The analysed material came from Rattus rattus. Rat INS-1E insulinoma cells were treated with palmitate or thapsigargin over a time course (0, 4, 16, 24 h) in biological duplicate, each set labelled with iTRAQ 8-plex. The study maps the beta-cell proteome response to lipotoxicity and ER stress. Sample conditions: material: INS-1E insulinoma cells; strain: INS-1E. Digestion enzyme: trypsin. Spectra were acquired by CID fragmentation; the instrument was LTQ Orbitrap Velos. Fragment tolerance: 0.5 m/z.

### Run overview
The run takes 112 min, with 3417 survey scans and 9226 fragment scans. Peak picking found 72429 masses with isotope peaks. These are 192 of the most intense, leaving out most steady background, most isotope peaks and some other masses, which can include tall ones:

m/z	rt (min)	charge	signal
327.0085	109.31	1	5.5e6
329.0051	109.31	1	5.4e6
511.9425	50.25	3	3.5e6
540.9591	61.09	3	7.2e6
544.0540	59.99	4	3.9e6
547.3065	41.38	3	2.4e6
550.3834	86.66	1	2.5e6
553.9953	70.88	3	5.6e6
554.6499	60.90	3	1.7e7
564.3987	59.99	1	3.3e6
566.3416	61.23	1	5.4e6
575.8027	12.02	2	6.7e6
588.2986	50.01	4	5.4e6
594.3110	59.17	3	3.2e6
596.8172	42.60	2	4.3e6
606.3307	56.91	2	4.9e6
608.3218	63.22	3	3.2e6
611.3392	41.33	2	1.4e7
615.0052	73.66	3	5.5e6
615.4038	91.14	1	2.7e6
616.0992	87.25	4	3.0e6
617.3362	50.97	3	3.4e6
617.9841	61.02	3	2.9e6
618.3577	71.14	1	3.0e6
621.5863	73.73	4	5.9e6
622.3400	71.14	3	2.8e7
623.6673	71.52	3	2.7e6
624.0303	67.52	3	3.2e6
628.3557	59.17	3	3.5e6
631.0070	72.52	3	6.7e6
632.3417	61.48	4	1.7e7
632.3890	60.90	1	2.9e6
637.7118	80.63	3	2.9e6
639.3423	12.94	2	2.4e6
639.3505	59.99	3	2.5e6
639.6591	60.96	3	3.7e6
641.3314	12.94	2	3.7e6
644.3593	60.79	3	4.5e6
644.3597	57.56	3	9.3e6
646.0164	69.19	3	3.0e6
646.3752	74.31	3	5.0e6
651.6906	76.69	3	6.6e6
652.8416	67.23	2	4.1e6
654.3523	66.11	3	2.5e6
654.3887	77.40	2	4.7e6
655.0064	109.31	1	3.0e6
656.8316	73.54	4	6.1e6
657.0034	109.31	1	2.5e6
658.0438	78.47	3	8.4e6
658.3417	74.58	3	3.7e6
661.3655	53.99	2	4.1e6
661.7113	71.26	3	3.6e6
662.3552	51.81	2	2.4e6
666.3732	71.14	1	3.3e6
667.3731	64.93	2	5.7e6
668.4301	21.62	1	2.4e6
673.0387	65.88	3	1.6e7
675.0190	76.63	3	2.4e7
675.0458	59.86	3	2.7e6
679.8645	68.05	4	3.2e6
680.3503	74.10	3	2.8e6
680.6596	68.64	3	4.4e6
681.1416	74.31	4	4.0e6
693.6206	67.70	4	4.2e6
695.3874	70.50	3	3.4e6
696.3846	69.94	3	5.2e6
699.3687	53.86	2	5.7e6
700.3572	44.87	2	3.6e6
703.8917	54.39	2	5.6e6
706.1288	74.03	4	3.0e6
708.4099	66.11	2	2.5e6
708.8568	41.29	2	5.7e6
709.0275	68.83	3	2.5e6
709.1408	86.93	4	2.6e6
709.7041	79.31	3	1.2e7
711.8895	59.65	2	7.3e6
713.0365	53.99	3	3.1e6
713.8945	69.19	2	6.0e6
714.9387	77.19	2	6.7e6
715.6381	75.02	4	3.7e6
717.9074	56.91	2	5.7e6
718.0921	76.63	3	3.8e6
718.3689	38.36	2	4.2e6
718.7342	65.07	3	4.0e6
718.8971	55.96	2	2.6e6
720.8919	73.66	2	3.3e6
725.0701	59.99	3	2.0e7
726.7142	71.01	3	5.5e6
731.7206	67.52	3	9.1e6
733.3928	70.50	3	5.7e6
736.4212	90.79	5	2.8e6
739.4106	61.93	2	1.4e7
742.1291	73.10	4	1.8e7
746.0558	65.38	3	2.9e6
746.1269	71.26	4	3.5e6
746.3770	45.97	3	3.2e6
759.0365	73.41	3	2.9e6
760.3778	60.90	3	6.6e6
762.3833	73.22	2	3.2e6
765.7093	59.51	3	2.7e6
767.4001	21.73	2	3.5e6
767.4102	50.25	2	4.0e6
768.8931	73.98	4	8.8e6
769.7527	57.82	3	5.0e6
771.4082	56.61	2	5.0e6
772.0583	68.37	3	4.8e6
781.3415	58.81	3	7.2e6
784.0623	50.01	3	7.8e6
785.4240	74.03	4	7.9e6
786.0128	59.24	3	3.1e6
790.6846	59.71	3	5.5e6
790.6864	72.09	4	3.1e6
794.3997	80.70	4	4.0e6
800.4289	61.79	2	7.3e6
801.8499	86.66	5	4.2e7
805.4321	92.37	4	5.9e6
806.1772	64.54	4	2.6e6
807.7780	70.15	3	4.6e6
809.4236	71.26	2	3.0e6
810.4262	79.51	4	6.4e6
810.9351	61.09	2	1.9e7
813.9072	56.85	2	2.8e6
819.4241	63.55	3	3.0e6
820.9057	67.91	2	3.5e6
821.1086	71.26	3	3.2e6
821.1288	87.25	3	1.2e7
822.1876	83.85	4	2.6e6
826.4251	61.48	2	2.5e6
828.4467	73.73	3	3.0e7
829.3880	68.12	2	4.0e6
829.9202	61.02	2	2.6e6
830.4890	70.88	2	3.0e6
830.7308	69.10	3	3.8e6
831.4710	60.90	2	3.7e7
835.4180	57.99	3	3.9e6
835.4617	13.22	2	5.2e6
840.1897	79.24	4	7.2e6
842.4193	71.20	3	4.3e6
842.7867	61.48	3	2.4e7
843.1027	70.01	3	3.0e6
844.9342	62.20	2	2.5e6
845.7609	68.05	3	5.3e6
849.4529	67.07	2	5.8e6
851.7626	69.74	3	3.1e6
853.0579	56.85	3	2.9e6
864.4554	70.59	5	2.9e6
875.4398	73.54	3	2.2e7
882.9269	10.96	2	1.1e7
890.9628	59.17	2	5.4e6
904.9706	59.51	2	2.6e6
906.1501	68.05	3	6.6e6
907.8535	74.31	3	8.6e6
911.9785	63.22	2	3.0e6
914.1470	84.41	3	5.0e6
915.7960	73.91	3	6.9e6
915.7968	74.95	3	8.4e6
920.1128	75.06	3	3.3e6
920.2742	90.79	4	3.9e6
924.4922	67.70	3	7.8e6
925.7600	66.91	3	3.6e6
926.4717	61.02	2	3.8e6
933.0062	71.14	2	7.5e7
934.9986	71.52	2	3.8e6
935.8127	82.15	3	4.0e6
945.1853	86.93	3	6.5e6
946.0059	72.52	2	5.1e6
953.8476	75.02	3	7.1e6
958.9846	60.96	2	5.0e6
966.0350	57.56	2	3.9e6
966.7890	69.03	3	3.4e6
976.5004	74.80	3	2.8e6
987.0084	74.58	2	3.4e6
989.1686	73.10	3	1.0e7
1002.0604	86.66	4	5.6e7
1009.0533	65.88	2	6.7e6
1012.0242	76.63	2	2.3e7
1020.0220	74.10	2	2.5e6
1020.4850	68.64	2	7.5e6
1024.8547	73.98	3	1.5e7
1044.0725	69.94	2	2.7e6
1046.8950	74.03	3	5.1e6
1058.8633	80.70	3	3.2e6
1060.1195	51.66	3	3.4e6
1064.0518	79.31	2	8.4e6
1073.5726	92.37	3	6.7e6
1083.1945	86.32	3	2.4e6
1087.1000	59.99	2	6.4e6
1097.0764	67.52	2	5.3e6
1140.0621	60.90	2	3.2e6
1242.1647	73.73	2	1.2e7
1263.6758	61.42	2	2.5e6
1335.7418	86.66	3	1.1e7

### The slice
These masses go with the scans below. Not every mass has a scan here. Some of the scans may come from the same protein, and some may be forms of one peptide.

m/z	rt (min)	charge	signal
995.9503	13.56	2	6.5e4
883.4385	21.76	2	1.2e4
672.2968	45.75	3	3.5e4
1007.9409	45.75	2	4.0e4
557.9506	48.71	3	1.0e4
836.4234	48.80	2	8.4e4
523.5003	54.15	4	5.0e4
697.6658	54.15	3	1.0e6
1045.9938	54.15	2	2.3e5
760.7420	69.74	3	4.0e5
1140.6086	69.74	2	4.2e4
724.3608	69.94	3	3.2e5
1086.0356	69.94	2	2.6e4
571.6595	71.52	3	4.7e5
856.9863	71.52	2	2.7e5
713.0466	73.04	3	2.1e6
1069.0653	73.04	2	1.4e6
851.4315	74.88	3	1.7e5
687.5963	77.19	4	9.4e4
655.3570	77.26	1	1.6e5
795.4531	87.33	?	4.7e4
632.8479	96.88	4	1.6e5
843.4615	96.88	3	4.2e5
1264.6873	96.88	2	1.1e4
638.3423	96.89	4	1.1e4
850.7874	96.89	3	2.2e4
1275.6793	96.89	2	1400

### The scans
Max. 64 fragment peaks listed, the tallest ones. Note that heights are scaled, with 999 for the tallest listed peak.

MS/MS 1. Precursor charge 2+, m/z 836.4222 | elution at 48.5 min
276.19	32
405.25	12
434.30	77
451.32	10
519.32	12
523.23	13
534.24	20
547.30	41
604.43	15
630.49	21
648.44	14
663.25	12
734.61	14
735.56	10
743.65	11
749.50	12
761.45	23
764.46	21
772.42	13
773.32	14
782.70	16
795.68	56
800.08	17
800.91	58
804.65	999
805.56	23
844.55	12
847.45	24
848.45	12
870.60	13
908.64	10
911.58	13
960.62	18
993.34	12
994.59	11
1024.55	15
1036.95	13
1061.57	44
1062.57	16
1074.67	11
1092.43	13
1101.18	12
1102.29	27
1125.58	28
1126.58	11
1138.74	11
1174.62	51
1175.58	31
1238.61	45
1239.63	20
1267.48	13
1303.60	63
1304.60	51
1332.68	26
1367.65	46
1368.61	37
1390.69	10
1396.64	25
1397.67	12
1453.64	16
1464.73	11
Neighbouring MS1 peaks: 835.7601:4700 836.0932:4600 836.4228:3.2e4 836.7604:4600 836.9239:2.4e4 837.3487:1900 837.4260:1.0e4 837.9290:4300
Peak labels: y2 (276.19), y3 (405.25), y4 (534.24), y6 (764.46), y9 (1125.58), y10 (1238.61), b1 (434.30), b2 (547.30), b4 (761.45), b9 (1396.64), b3-H2O (630.49), y9 M+1 (1126.58), b9 M+1 (1397.67)
Top hit: (itraq8)-ELTLM(ox)TEEETR 90%

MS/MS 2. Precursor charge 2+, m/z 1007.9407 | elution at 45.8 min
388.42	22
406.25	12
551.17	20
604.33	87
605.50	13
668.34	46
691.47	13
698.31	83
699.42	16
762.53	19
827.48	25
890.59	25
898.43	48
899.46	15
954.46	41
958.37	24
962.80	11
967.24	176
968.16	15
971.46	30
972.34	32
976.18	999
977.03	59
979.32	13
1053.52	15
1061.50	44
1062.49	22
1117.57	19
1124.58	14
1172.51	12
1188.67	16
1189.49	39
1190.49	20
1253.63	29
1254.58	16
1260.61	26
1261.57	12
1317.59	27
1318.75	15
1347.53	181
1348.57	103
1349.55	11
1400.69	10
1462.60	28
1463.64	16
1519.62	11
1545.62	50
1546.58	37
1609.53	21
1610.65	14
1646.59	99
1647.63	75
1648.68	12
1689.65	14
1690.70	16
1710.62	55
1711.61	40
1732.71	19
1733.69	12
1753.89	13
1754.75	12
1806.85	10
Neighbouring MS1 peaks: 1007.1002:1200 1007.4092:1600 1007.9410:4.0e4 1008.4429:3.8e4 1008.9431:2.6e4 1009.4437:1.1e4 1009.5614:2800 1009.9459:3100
Peak labels: y4 (551.17), y5 (698.31), y6 (827.48), y7 (898.43), y8 (1061.50), y9 (1189.49), y10 (1260.61), y11 (1347.53), y12 (1462.60), y13 (1609.53), b3 (668.34), b6 (954.46), b7 (1117.57), b9 (1317.59), y5 M+1 (699.42), y7 M+1 (899.46), y8 M+1 (1062.49), y9 M+1 (1190.49), y10 M+1 (1261.57), b9 M+1 (1318.75), y11 M+1 (1348.57), y12 M+1 (1463.64), y13 M+1 (1610.65)
Top hit: (itraq8)-TM(ox)DSAQYAEFC(cam)ESR 99%

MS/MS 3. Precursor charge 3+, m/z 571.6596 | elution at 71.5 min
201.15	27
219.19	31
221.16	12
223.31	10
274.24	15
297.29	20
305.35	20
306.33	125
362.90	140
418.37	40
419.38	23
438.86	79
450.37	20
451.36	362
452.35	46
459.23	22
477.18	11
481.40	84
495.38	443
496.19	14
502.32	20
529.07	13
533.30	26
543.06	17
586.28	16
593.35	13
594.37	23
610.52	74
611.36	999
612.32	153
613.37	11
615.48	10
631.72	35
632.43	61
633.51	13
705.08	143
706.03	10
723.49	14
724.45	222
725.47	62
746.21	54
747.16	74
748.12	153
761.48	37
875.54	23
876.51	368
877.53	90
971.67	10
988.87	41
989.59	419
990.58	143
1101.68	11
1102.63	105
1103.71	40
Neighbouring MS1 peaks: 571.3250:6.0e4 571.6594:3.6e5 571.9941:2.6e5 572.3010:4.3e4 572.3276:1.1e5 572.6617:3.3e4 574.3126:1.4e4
Peak labels: y1 (451.36), y2 (611.36), y2^2 (306.33), y3 (724.45), y3^2 (362.90), b1 (418.37), b2 (533.30), b3 (632.43), b4 (761.48), b5 (876.51), b5^2 (438.86), b6 (989.59), b6^2 (495.38), b7 (1102.63), y2-NH3 (594.37), y1 M+1 (452.35), y2 M+1 (612.32), b3 M+1 (633.51), y3 M+1 (725.47), b5 M+1 (877.53), b6 M+1 (990.58), b7 M+1 (1103.71)
Top hit: (itraq8)-IDVEDILC(cam)K(itraq8) 99%

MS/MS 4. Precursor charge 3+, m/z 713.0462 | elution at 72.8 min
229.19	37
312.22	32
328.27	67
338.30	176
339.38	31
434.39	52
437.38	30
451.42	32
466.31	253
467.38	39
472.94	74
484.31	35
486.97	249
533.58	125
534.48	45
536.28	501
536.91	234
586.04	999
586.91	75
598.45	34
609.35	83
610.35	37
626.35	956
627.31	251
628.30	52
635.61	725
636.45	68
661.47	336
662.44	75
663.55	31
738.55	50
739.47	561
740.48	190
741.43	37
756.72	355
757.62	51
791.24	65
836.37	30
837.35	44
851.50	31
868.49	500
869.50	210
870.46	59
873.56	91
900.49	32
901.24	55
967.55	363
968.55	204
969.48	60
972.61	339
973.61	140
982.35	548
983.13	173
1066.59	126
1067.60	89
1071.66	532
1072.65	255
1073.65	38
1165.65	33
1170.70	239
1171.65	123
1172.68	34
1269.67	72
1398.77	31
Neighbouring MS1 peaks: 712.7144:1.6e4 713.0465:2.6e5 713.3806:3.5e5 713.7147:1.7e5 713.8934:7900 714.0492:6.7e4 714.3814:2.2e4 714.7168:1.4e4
Peak labels: y2 (338.30), y3 (466.31), y4 (626.35), y5 (739.47), y6 (868.49), y7 (967.55), y7^2 (484.31), y8 (1066.59), y9 (1165.65), b1 (434.39), b3 (661.47), b5 (873.56), b6 (972.61), b6^2 (486.97), b7 (1071.66), b7^2 (536.28), b8 (1170.70), b8^2 (586.04), b9 (1269.67), b9^2 (635.61), b10 (1398.77), b11^2 (756.72), b13^2 (900.49), b14^2 (982.35), y4-NH3 (609.35), y6-NH3 (851.50), b2 or y8^2 (533.58), y3 M+1 (467.38), y4-NH3 M+1 (610.35), y4 M+1 (627.31), b3 M+1 (662.44), y6 M+1 (869.50), y7 M+1 (968.55), b6 M+1 (973.61), y8 M+1 (1067.60), b7 M+1 (1072.65), b8 M+1 (1171.65)
Top hit: (itraq8)-EVQPDVVVVELC(cam)QYR 99%

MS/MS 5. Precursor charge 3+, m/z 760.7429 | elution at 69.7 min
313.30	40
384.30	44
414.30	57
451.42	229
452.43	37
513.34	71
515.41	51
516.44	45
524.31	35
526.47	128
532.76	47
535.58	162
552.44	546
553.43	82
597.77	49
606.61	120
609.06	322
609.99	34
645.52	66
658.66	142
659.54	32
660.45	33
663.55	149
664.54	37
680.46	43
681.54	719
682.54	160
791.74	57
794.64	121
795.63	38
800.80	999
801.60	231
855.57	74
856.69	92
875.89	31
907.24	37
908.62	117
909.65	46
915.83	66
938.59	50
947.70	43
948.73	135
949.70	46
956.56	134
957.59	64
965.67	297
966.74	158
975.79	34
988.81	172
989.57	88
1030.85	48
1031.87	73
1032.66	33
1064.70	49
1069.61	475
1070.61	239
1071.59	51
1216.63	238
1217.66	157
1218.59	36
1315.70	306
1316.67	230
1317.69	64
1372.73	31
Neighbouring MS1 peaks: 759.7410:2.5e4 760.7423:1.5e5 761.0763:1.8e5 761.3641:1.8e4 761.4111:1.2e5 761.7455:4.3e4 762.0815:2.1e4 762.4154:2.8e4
Peak labels: y1 (451.42), y2 (552.44), y3 (681.54), y4 (794.64), y5 (908.62), y6 (965.67), y7 (1064.70), y8^2 (606.61), b4 (313.30), b5 (384.30), b6 (513.34), b9 (855.57), b10 (956.56), b11 (1069.61), b11^2 (535.58), b12 (1216.63), b12^2 (609.06), b13 (1315.70), b13^2 (658.66), b14 (1372.73), b16^2 (800.80), y6-H2O (947.70), b10-H2O (938.59), b11-H2O^2 (526.47), y1 M+1 (452.43), y2 M+1 (553.43), y3 M+1 (682.54), y4 M+1 (795.63), y5 M+1 (909.65), b10 M+1 (957.59), y6 M+1 (966.74), b11 M+1 (1070.61), b12 M+1 (1217.66), b13 M+1 (1316.67)
Top hit: (ac)-GAAAAEADRTLFVGNLETK(itraq8) 99%

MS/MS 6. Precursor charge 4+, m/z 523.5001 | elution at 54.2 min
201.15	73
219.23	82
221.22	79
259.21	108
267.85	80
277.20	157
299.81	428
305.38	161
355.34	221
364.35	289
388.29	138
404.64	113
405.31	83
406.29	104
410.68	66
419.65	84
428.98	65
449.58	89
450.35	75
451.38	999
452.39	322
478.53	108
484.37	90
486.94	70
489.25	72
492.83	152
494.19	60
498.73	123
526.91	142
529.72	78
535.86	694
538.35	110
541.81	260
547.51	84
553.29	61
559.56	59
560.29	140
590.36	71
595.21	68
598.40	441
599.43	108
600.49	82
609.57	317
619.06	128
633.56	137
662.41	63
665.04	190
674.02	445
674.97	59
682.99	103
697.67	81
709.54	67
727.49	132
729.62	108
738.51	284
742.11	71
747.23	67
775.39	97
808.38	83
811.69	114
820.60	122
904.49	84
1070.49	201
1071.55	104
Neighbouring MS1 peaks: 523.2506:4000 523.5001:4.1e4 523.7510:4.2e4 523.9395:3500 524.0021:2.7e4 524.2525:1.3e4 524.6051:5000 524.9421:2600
Peak labels: y1 (451.38), y2 (598.40), y2^2 (299.81), y3 (727.49), y3^2 (364.35), y4^2 (428.98), y7^2 (633.56), y11^2 (820.60), b2 (553.29), b9^2 (682.99), y3-H2O (709.54), b5-H2O (808.38), b6-H2O^2 (478.53), b7-H2O (1070.49), b7-H2O^2 (535.86), b8-H2O^2 (609.57), b9-H2O^2 (674.02), b10-H2O^2 (738.51), y2 M+1 (599.43), b7-H2O M+1 (1071.55)
Top hit: (itraq8)-M(ox)TGSEFDFEEM(ox)K(itraq8) 99%

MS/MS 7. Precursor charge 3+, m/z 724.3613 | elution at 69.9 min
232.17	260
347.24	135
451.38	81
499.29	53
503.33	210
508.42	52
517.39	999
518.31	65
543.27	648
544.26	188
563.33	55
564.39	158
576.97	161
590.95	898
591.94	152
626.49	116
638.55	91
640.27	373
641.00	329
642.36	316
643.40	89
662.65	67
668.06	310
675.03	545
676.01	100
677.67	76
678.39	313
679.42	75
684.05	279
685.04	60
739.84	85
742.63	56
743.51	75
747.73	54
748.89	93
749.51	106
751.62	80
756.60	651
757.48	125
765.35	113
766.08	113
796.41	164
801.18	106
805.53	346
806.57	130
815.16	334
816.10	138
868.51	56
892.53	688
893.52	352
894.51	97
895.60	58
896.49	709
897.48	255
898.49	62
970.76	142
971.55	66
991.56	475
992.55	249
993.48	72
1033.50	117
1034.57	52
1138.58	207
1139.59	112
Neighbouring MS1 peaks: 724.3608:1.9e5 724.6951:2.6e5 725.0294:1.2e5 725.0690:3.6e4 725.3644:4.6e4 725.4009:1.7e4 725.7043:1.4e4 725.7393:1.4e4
Peak labels: y2 (232.17), y3 (347.24), y5 (543.27), y6 (642.36), y7 (805.53), y8 (892.53), y9 (991.56), y10 (1138.58), y11^2 (638.55), y13^2 (747.73), b2 (563.33), b3 (678.39), b4 (749.51), b5 (896.49), b6 (1033.50), b6^2 (517.39), b7^2 (590.95), b8^2 (640.27), b9^2 (684.05), b10^2 (765.35), b11^2 (815.16), b14^2 (970.76), b9-H2O^2 (675.03), b10-H2O^2 (756.60), a5 (868.51), y5 M+1 (544.26), y6 M+1 (643.40), b3 M+1 (679.42), y7 M+1 (806.57), y8 M+1 (893.52), b5 M+1 (897.48), y9 M+1 (992.55), b6 M+1 (1034.57), y10 M+1 (1139.59)
Top hit: (itraq8)-EEDAFHFVSYVPVN(deam)GR 98%

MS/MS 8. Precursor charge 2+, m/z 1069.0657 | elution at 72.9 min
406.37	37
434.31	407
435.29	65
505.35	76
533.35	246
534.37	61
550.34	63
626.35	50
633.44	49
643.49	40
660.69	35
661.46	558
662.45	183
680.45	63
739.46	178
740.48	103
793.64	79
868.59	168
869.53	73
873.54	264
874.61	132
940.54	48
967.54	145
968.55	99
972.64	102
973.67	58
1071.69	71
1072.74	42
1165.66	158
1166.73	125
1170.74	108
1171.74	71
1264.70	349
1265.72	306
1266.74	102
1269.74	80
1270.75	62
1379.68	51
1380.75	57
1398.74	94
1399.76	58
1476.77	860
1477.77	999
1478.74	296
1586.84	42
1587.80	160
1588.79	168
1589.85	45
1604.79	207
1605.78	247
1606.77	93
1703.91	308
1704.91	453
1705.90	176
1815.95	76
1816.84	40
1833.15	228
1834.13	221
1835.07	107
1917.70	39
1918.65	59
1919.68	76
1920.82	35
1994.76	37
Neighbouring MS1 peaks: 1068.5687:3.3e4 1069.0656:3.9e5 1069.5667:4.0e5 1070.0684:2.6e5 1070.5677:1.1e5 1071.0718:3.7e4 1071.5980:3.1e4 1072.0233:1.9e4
Same neutral mass as scan 4, in a different charge state and at about the same time. The peaks in common include that scan's b8, b9, b10, y4, y5, y6, y7 and y9.
Peak labels: y4 (626.35), y5 (739.46), y6 (868.59), y7 (967.54), y9 (1165.66), y10 (1264.70), y11 (1379.68), y12 (1476.77), y13 (1604.79), y14 (1703.91), b1 (434.31), b2 (533.35), b3 (661.46), b5 (873.54), b6 (972.64), b7 (1071.69), b8 (1170.74), b9 (1269.74), b10 (1398.74), y13-H2O (1586.84), y13-NH3 (1587.80), b3-H2O (643.49), b10-H2O (1380.75), a1 (406.37), a2 (505.35), a3 (633.44), b1 M+1 (435.29), b2 M+1 (534.37), b3 M+1 (662.45), y6 M+1 (869.53), b5 M+1 (874.61), y7 M+1 (968.55), b6 M+1 (973.67), b7 M+1 (1072.74), y9 M+1 (1166.73), b8 M+1 (1171.74), y10 M+1 (1265.72), b9 M+1 (1270.75), b10 M+1 (1399.76), y13-NH3 M+1 (1588.79), y13 M+1 (1605.78)
Top hit: (itraq8)-EVQPDVVVVELC(cam)QYR 99%

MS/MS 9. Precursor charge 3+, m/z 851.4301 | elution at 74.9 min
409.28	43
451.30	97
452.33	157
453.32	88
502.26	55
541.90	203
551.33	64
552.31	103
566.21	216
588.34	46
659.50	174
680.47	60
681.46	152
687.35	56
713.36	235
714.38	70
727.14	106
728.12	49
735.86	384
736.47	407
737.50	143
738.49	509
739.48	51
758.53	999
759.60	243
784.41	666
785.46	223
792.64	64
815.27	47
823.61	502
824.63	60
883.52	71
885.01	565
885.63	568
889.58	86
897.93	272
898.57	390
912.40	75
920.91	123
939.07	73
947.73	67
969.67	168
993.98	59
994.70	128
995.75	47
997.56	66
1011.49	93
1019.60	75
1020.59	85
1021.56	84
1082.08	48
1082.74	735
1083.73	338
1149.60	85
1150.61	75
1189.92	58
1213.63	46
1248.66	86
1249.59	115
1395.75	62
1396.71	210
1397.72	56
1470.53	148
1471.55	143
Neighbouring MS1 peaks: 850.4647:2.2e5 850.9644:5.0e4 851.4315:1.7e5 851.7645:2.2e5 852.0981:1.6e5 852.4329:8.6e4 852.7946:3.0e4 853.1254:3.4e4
Peak labels: y3 (451.30), y4 (566.21), y5 (713.36), y6 (784.41), y7 (883.52), y8 (997.56), y10 (1213.63), y11^2 (687.35), y12 (1470.53), y12^2 (735.86), y13^2 (792.64), y15^2 (897.93), y16^2 (947.73), b4 (659.50), b5 (758.53), b7 (969.67), b8 (1082.74), b8^2 (541.90), b14^2 (885.01), b15^2 (920.91), b19^2 (1189.92), y5 M+1 (714.38), b5 M+1 (759.60), y6 M+1 (785.46), b8 M+1 (1083.73), y12 M+1 (1471.55)
Top hit: (itraq8)-ALGIVPNLPC(cam)TDNVAFDM(ox)ER 99%

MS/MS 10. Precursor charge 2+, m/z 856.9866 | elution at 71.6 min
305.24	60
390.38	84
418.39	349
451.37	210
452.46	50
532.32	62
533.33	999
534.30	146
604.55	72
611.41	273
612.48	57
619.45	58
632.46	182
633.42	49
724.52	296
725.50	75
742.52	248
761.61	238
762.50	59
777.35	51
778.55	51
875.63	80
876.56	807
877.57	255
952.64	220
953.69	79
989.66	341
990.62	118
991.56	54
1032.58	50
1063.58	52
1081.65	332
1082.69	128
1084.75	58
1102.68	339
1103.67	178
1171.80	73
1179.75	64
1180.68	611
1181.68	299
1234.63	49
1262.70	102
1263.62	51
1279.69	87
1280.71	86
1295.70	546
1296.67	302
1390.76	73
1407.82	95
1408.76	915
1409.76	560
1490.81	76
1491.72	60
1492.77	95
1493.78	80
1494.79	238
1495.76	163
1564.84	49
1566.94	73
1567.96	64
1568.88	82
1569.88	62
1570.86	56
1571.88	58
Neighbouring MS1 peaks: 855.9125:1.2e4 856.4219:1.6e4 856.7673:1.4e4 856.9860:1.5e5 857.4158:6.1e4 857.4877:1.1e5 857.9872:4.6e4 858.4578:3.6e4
Same neutral mass as scan 3, in a different charge state and at about the same time. Recurring here: that scan's b3, b4, b5, b6, b7, y1, y2 and y3.
Peak labels: y1 (451.37), y2 (611.41), y3 (724.52), y5 (952.64), y6 (1081.65), y7 (1180.68), y8 (1295.70), b1 (418.39), b2 (533.33), b3 (632.46), b4 (761.61), b5 (876.56), b6 (989.66), b7 (1102.68), b8 (1262.70), y6-H2O (1063.58), y6-H2O^2 (532.32), b7-H2O (1084.75), a1 (390.38), a3 (604.55), a8 (1234.63), y1 M+1 (452.46), b2 M+1 (534.30), y2 M+1 (612.48), b3 M+1 (633.42), y3 M+1 (725.50), b4 M+1 (762.50), b5 M+1 (877.57), y5 M+1 (953.69), b6 M+1 (990.62), y6 M+1 (1082.69), b7 M+1 (1103.67), y7 M+1 (1181.68), b8 M+1 (1263.62), y8 M+1 (1296.67)
Top hit: (itraq8)-IDVEDILC(cam)K(itraq8) 99%

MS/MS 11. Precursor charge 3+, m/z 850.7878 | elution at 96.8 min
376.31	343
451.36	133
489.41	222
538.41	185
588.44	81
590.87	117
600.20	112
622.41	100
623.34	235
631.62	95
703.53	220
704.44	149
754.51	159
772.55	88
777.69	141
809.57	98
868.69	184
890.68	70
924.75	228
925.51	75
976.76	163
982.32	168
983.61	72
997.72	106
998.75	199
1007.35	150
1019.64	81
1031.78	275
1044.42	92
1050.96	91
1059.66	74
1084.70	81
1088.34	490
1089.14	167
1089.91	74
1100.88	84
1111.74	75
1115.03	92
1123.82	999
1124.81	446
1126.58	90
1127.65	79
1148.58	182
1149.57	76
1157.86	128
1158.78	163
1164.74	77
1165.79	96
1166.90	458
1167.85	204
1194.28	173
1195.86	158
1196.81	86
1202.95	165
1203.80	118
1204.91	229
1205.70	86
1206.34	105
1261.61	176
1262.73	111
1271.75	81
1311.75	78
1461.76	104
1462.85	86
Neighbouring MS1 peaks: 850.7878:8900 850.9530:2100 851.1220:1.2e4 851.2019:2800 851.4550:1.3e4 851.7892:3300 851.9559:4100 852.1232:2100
Peak labels: y1 (451.36), y2 (538.41), y4 (754.51), y6 (997.72), y7 (1148.58), y8 (1261.61), y8^2 (631.62), y10 (1461.76), y13^2 (924.75), y14^2 (982.32), y15^2 (1031.78), y16^2 (1088.34), b1 (376.31), b2 (489.41), b3 (588.44), b4 (703.53), b11^2 (777.69), b15^2 (1007.35), y8-H2O^2 (622.41), b9-H2O (1271.75), y7 M+1 (1149.57), y8 M+1 (1262.73), y10 M+1 (1462.85)
Top hit: (itraq8)-AIVDC(cam)IISIIEENSESK(itraq8) and a sodium ion in place of a proton (+21.982 Da), position not fixed by the fragments 90%

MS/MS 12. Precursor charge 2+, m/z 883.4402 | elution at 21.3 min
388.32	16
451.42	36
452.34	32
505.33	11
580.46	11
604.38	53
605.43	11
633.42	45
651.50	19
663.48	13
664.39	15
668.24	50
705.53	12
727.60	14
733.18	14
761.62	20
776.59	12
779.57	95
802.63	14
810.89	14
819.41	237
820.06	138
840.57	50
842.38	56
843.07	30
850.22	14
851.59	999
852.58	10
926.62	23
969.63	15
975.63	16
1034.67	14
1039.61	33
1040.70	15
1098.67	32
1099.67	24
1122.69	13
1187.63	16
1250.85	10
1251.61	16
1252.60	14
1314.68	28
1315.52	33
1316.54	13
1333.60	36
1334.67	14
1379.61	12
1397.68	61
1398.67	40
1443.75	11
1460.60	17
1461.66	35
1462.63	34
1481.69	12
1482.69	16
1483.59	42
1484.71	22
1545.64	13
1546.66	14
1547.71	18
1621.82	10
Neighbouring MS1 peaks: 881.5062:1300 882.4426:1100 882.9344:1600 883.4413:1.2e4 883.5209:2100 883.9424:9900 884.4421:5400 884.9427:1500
Peak labels: y1 (451.42), y2 (580.46), y4 (840.57), y6 (1098.67), y8 (1314.68), b1 (452.34), b5 (926.62), b6 (1039.61), b8 (1315.52), b4-H2O (779.57), b6 M+1 (1040.70), y6 M+1 (1099.67), b8 M+1 (1316.54)
Top hit: (itraq8)-M(ox)TDEEIM(ox)EK(itraq8) 90%

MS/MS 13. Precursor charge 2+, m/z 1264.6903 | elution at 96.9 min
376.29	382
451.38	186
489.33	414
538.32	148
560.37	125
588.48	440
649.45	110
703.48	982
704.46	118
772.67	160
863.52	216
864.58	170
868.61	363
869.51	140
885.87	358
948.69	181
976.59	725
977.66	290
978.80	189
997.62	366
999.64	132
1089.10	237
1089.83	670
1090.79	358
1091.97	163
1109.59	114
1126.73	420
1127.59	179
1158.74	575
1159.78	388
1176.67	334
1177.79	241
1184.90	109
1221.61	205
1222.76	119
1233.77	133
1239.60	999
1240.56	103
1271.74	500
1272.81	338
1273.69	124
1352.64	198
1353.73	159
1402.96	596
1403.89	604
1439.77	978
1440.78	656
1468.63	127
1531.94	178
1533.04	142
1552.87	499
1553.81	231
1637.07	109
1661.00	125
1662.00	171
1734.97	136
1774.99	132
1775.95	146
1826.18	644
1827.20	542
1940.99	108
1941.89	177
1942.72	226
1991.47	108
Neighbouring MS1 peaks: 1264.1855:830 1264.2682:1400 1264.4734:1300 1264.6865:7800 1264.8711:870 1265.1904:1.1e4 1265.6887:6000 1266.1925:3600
Against scan 11, the neutral mass is about 21.98 Da lighter. Recurring here: that scan's b1, b2, b3, b4, y1, y2 and y6. Moved by the same mass: scan 11's y7 to 1126.73, y8 to 1239.60, y10 to 1439.77.
Peak labels: y1 (451.38), y2 (538.32), y5 (868.61), y6 (997.62), y7 (1126.73), y8 (1239.60), y9 (1352.64), y10 (1439.77), y11 (1552.87), y13 (1826.18), y14 (1940.99), b1 (376.29), b2 (489.33), b3 (588.48), b4 (703.48), b5 (863.52), b6 (976.59), b7 (1089.83), b8 (1176.67), b10 (1402.96), b11 (1531.94), b12 (1661.00), b13 (1774.99), y3-H2O (649.45), y7-NH3 (1109.59), y8-H2O (1221.61), b8-H2O (1158.74), b9-H2O (1271.74), a3 (560.37), a6 (948.69), b4 M+1 (704.46), y5 M+1 (869.51), b6 M+1 (977.66), b7 M+1 (1090.79), y7 M+1 (1127.59), b8-H2O M+1 (1159.78), b8 M+1 (1177.79), y8-H2O M+1 (1222.76), y8 M+1 (1240.56), b9-H2O M+1 (1272.81), y9 M+1 (1353.73), b10 M+1 (1403.89), y10 M+1 (1440.78), b11 M+1 (1533.04), y11 M+1 (1553.81), b13 M+1 (1775.95), y13 M+1 (1827.20)
Top hit: (itraq8)-AIVDC(cam)IISIIEENSESK(itraq8) 99%

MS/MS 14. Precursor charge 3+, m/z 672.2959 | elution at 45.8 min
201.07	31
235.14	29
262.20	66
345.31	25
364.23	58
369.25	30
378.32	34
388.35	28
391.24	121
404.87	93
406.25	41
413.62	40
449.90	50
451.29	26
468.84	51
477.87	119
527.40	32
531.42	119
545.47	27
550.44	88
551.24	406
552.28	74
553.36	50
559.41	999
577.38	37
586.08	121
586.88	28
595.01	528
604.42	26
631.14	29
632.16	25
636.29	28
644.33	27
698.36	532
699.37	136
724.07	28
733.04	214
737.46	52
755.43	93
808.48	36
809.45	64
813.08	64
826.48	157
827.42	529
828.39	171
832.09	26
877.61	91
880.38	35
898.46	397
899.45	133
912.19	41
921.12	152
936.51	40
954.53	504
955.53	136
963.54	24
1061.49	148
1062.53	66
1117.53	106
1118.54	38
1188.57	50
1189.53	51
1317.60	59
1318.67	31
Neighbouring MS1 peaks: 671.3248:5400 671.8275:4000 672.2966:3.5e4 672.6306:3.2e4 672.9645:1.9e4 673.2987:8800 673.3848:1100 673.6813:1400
The same neutral mass as scan 2, in a different charge state and at about the same time. Recurring here: scan 2's b7, b9, y4, y5, y6, y7, y8 and y9.
Peak labels: y2 (262.20), y3 (391.24), y4 (551.24), y5 (698.36), y6 (827.42), y7 (898.46), y7^2 (449.90), y8 (1061.49), y8^2 (531.42), y9 (1189.53), b1 (406.25), b4 (755.43), b5 (826.48), b6 (954.53), b6^2 (477.87), b7 (1117.53), b7^2 (559.41), b8 (1188.57), b8^2 (595.01), b9 (1317.60), b10^2 (733.04), b11^2 (813.08), b12^2 (877.61), b13^2 (921.12), y7-H2O (880.38), b4-H2O (737.46), b5-H2O (808.48), b6-H2O (936.51), b7-H2O^2 (550.44), b8-H2O^2 (586.08), a1 (378.32), y4 M+1 (552.28), y5 M+1 (699.37), y6 M+1 (828.39), y7 M+1 (899.45), b6 M+1 (955.53), y8 M+1 (1062.53), b7 M+1 (1118.54), b9 M+1 (1318.67)
Top hit: (itraq8)-TM(ox)DSAQYAEFC(cam)ESR 99%

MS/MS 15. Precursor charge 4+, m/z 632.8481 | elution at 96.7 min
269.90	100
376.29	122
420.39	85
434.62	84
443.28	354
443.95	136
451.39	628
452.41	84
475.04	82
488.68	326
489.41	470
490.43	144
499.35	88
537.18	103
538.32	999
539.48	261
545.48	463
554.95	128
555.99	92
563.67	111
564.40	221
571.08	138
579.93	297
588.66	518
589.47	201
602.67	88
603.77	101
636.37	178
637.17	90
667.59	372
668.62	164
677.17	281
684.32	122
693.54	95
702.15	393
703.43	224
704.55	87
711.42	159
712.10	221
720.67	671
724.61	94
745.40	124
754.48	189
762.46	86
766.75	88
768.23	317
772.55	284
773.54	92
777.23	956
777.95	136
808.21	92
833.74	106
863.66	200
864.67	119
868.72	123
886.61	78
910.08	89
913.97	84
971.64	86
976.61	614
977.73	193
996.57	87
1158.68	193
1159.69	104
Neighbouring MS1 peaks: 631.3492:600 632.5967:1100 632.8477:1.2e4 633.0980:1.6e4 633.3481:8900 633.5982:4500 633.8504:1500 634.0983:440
The same neutral mass as scan 13, at another charge and at about the same time. Shared peaks include that scan's b1, b2, b4, b5, b6, y1, y2 and y5.
Peak labels: y1 (451.39), y2 (538.32), y2^2 (269.90), y3 (667.59), y4 (754.48), y5 (868.72), y6^2 (499.35), y9^2 (677.17), y10^2 (720.67), y11^2 (777.23), y12^2 (833.74), y13^2 (913.97), b1 (376.29), b2 (489.41), b4 (703.43), b5 (863.66), b6 (976.61), b7^2 (545.48), b10^2 (702.15), b11^2 (766.75), b3 or b8^2 (588.66), y1 M+1 (452.41), b2 M+1 (490.43), y2 M+1 (539.48), y3 M+1 (668.62), b4 M+1 (704.55), b5 M+1 (864.67), b6 M+1 (977.73)
Top hit: (itraq8)-AIVDC(cam)IISIIEENSESK(itraq8) 99%

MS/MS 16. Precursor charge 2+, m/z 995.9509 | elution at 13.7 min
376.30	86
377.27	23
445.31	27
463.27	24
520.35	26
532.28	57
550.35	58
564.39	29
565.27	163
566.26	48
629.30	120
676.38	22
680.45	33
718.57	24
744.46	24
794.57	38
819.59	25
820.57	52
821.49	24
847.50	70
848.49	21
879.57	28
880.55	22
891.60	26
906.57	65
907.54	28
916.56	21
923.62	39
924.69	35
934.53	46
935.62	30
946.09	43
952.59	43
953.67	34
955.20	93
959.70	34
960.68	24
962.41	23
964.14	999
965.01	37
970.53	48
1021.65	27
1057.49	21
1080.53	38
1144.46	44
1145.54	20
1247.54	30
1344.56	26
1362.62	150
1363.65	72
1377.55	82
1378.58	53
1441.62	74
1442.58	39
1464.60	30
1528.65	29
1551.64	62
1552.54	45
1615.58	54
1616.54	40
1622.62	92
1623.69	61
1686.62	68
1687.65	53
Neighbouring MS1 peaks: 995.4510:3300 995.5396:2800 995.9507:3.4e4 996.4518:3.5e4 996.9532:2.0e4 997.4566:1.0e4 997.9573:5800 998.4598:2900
Peak labels: y5 (629.30), y6 (744.46), y8 (970.53), y9 (1057.49), y10 (1144.46), y13 (1441.62), y14 (1528.65), b1 (376.30), b2 (463.27), b3 (550.35), b5 (718.57), b6 (847.50), b7 (934.53), b8 (1021.65), b10 (1247.54), b11 (1362.62), b2-H2O (445.31), b3-H2O (532.28), b7-H2O (916.56), a7 (906.57), b1 M+1 (377.27), b6 M+1 (848.49), b7 M+1 (935.62), y10 M+1 (1145.54), b11 M+1 (1363.65), y13 M+1 (1442.58)
Top hit: (itraq8)-ASSPAESSPEDSGYM(ox)R 99%

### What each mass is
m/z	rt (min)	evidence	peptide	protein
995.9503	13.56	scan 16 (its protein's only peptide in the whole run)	(itraq8)-ASSPAESSPEDSGYM(ox)R	Irs2 (rests on one peptide)
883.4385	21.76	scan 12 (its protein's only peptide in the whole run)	(itraq8)-M(ox)TDEEIM(ox)EK(itraq8)	Pak2 (rests on one peptide)
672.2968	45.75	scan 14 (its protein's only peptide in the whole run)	(itraq8)-TM(ox)DSAQYAEFC(cam)ESR	Supt3h (rests on one peptide)
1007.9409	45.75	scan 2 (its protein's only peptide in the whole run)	(itraq8)-TM(ox)DSAQYAEFC(cam)ESR	Supt3h (rests on one peptide)
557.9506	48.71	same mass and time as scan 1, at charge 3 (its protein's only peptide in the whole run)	(itraq8)-ELTLM(ox)TEEETR	Kdm5a (rests on one peptide)
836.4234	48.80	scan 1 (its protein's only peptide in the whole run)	(itraq8)-ELTLM(ox)TEEETR	Kdm5a (rests on one peptide)
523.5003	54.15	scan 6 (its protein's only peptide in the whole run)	(itraq8)-M(ox)TGSEFDFEEM(ox)K(itraq8)	Gdi2 (rests on one peptide)
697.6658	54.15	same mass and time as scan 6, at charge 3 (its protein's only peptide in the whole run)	(itraq8)-M(ox)TGSEFDFEEM(ox)K(itraq8)	Gdi2 (rests on one peptide)
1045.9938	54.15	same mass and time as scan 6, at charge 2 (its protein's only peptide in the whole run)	(itraq8)-M(ox)TGSEFDFEEM(ox)K(itraq8)	Gdi2 (rests on one peptide)
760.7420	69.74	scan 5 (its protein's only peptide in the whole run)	(ac)-GAAAAEADRTLFVGNLETK(itraq8)	Rbm7 (rests on one peptide)
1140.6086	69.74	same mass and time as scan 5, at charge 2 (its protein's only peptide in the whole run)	(ac)-GAAAAEADRTLFVGNLETK(itraq8)	Rbm7 (rests on one peptide)
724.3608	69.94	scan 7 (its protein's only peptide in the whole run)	(itraq8)-EEDAFHFVSYVPVN(deam)GR	Uchl5 (rests on one peptide)
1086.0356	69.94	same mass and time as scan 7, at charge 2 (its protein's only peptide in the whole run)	(itraq8)-EEDAFHFVSYVPVN(deam)GR	Uchl5 (rests on one peptide)
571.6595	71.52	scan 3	(itraq8)-IDVEDILC(cam)K(itraq8)	Tbc1d15
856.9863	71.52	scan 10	(itraq8)-IDVEDILC(cam)K(itraq8)	Tbc1d15
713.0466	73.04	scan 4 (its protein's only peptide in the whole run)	(itraq8)-EVQPDVVVVELC(cam)QYR	Trabd (rests on one peptide)
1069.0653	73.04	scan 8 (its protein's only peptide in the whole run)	(itraq8)-EVQPDVVVVELC(cam)QYR	Trabd (rests on one peptide)
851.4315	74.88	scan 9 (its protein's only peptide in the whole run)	(itraq8)-ALGIVPNLPC(cam)TDNVAFDM(ox)ER	Rnf130 (rests on one peptide)
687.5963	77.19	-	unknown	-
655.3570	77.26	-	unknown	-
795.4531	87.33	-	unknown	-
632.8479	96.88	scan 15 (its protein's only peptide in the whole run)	(itraq8)-AIVDC(cam)IISIIEENSESK(itraq8)	Copg1 (rests on one peptide)
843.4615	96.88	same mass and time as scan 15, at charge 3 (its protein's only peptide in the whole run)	(itraq8)-AIVDC(cam)IISIIEENSESK(itraq8)	Copg1 (rests on one peptide)
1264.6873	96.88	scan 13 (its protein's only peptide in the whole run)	(itraq8)-AIVDC(cam)IISIIEENSESK(itraq8)	Copg1 (rests on one peptide)
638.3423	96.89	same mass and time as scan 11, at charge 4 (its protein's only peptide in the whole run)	(itraq8)-AIVDC(cam)IISIIEENSESK(itraq8) with a sodium ion in place of a proton (+21.982 Da); the site is not settled	Copg1 (rests on one peptide)
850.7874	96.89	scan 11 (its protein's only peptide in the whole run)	(itraq8)-AIVDC(cam)IISIIEENSESK(itraq8) + a sodium ion in place of a proton (+21.982 Da) (site open)	Copg1 (rests on one peptide)
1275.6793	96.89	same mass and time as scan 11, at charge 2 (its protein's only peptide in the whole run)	(itraq8)-AIVDC(cam)IISIIEENSESK(itraq8) with a sodium ion in place of a proton (+21.982 Da) (unlocalised)	Copg1 (rests on one peptide)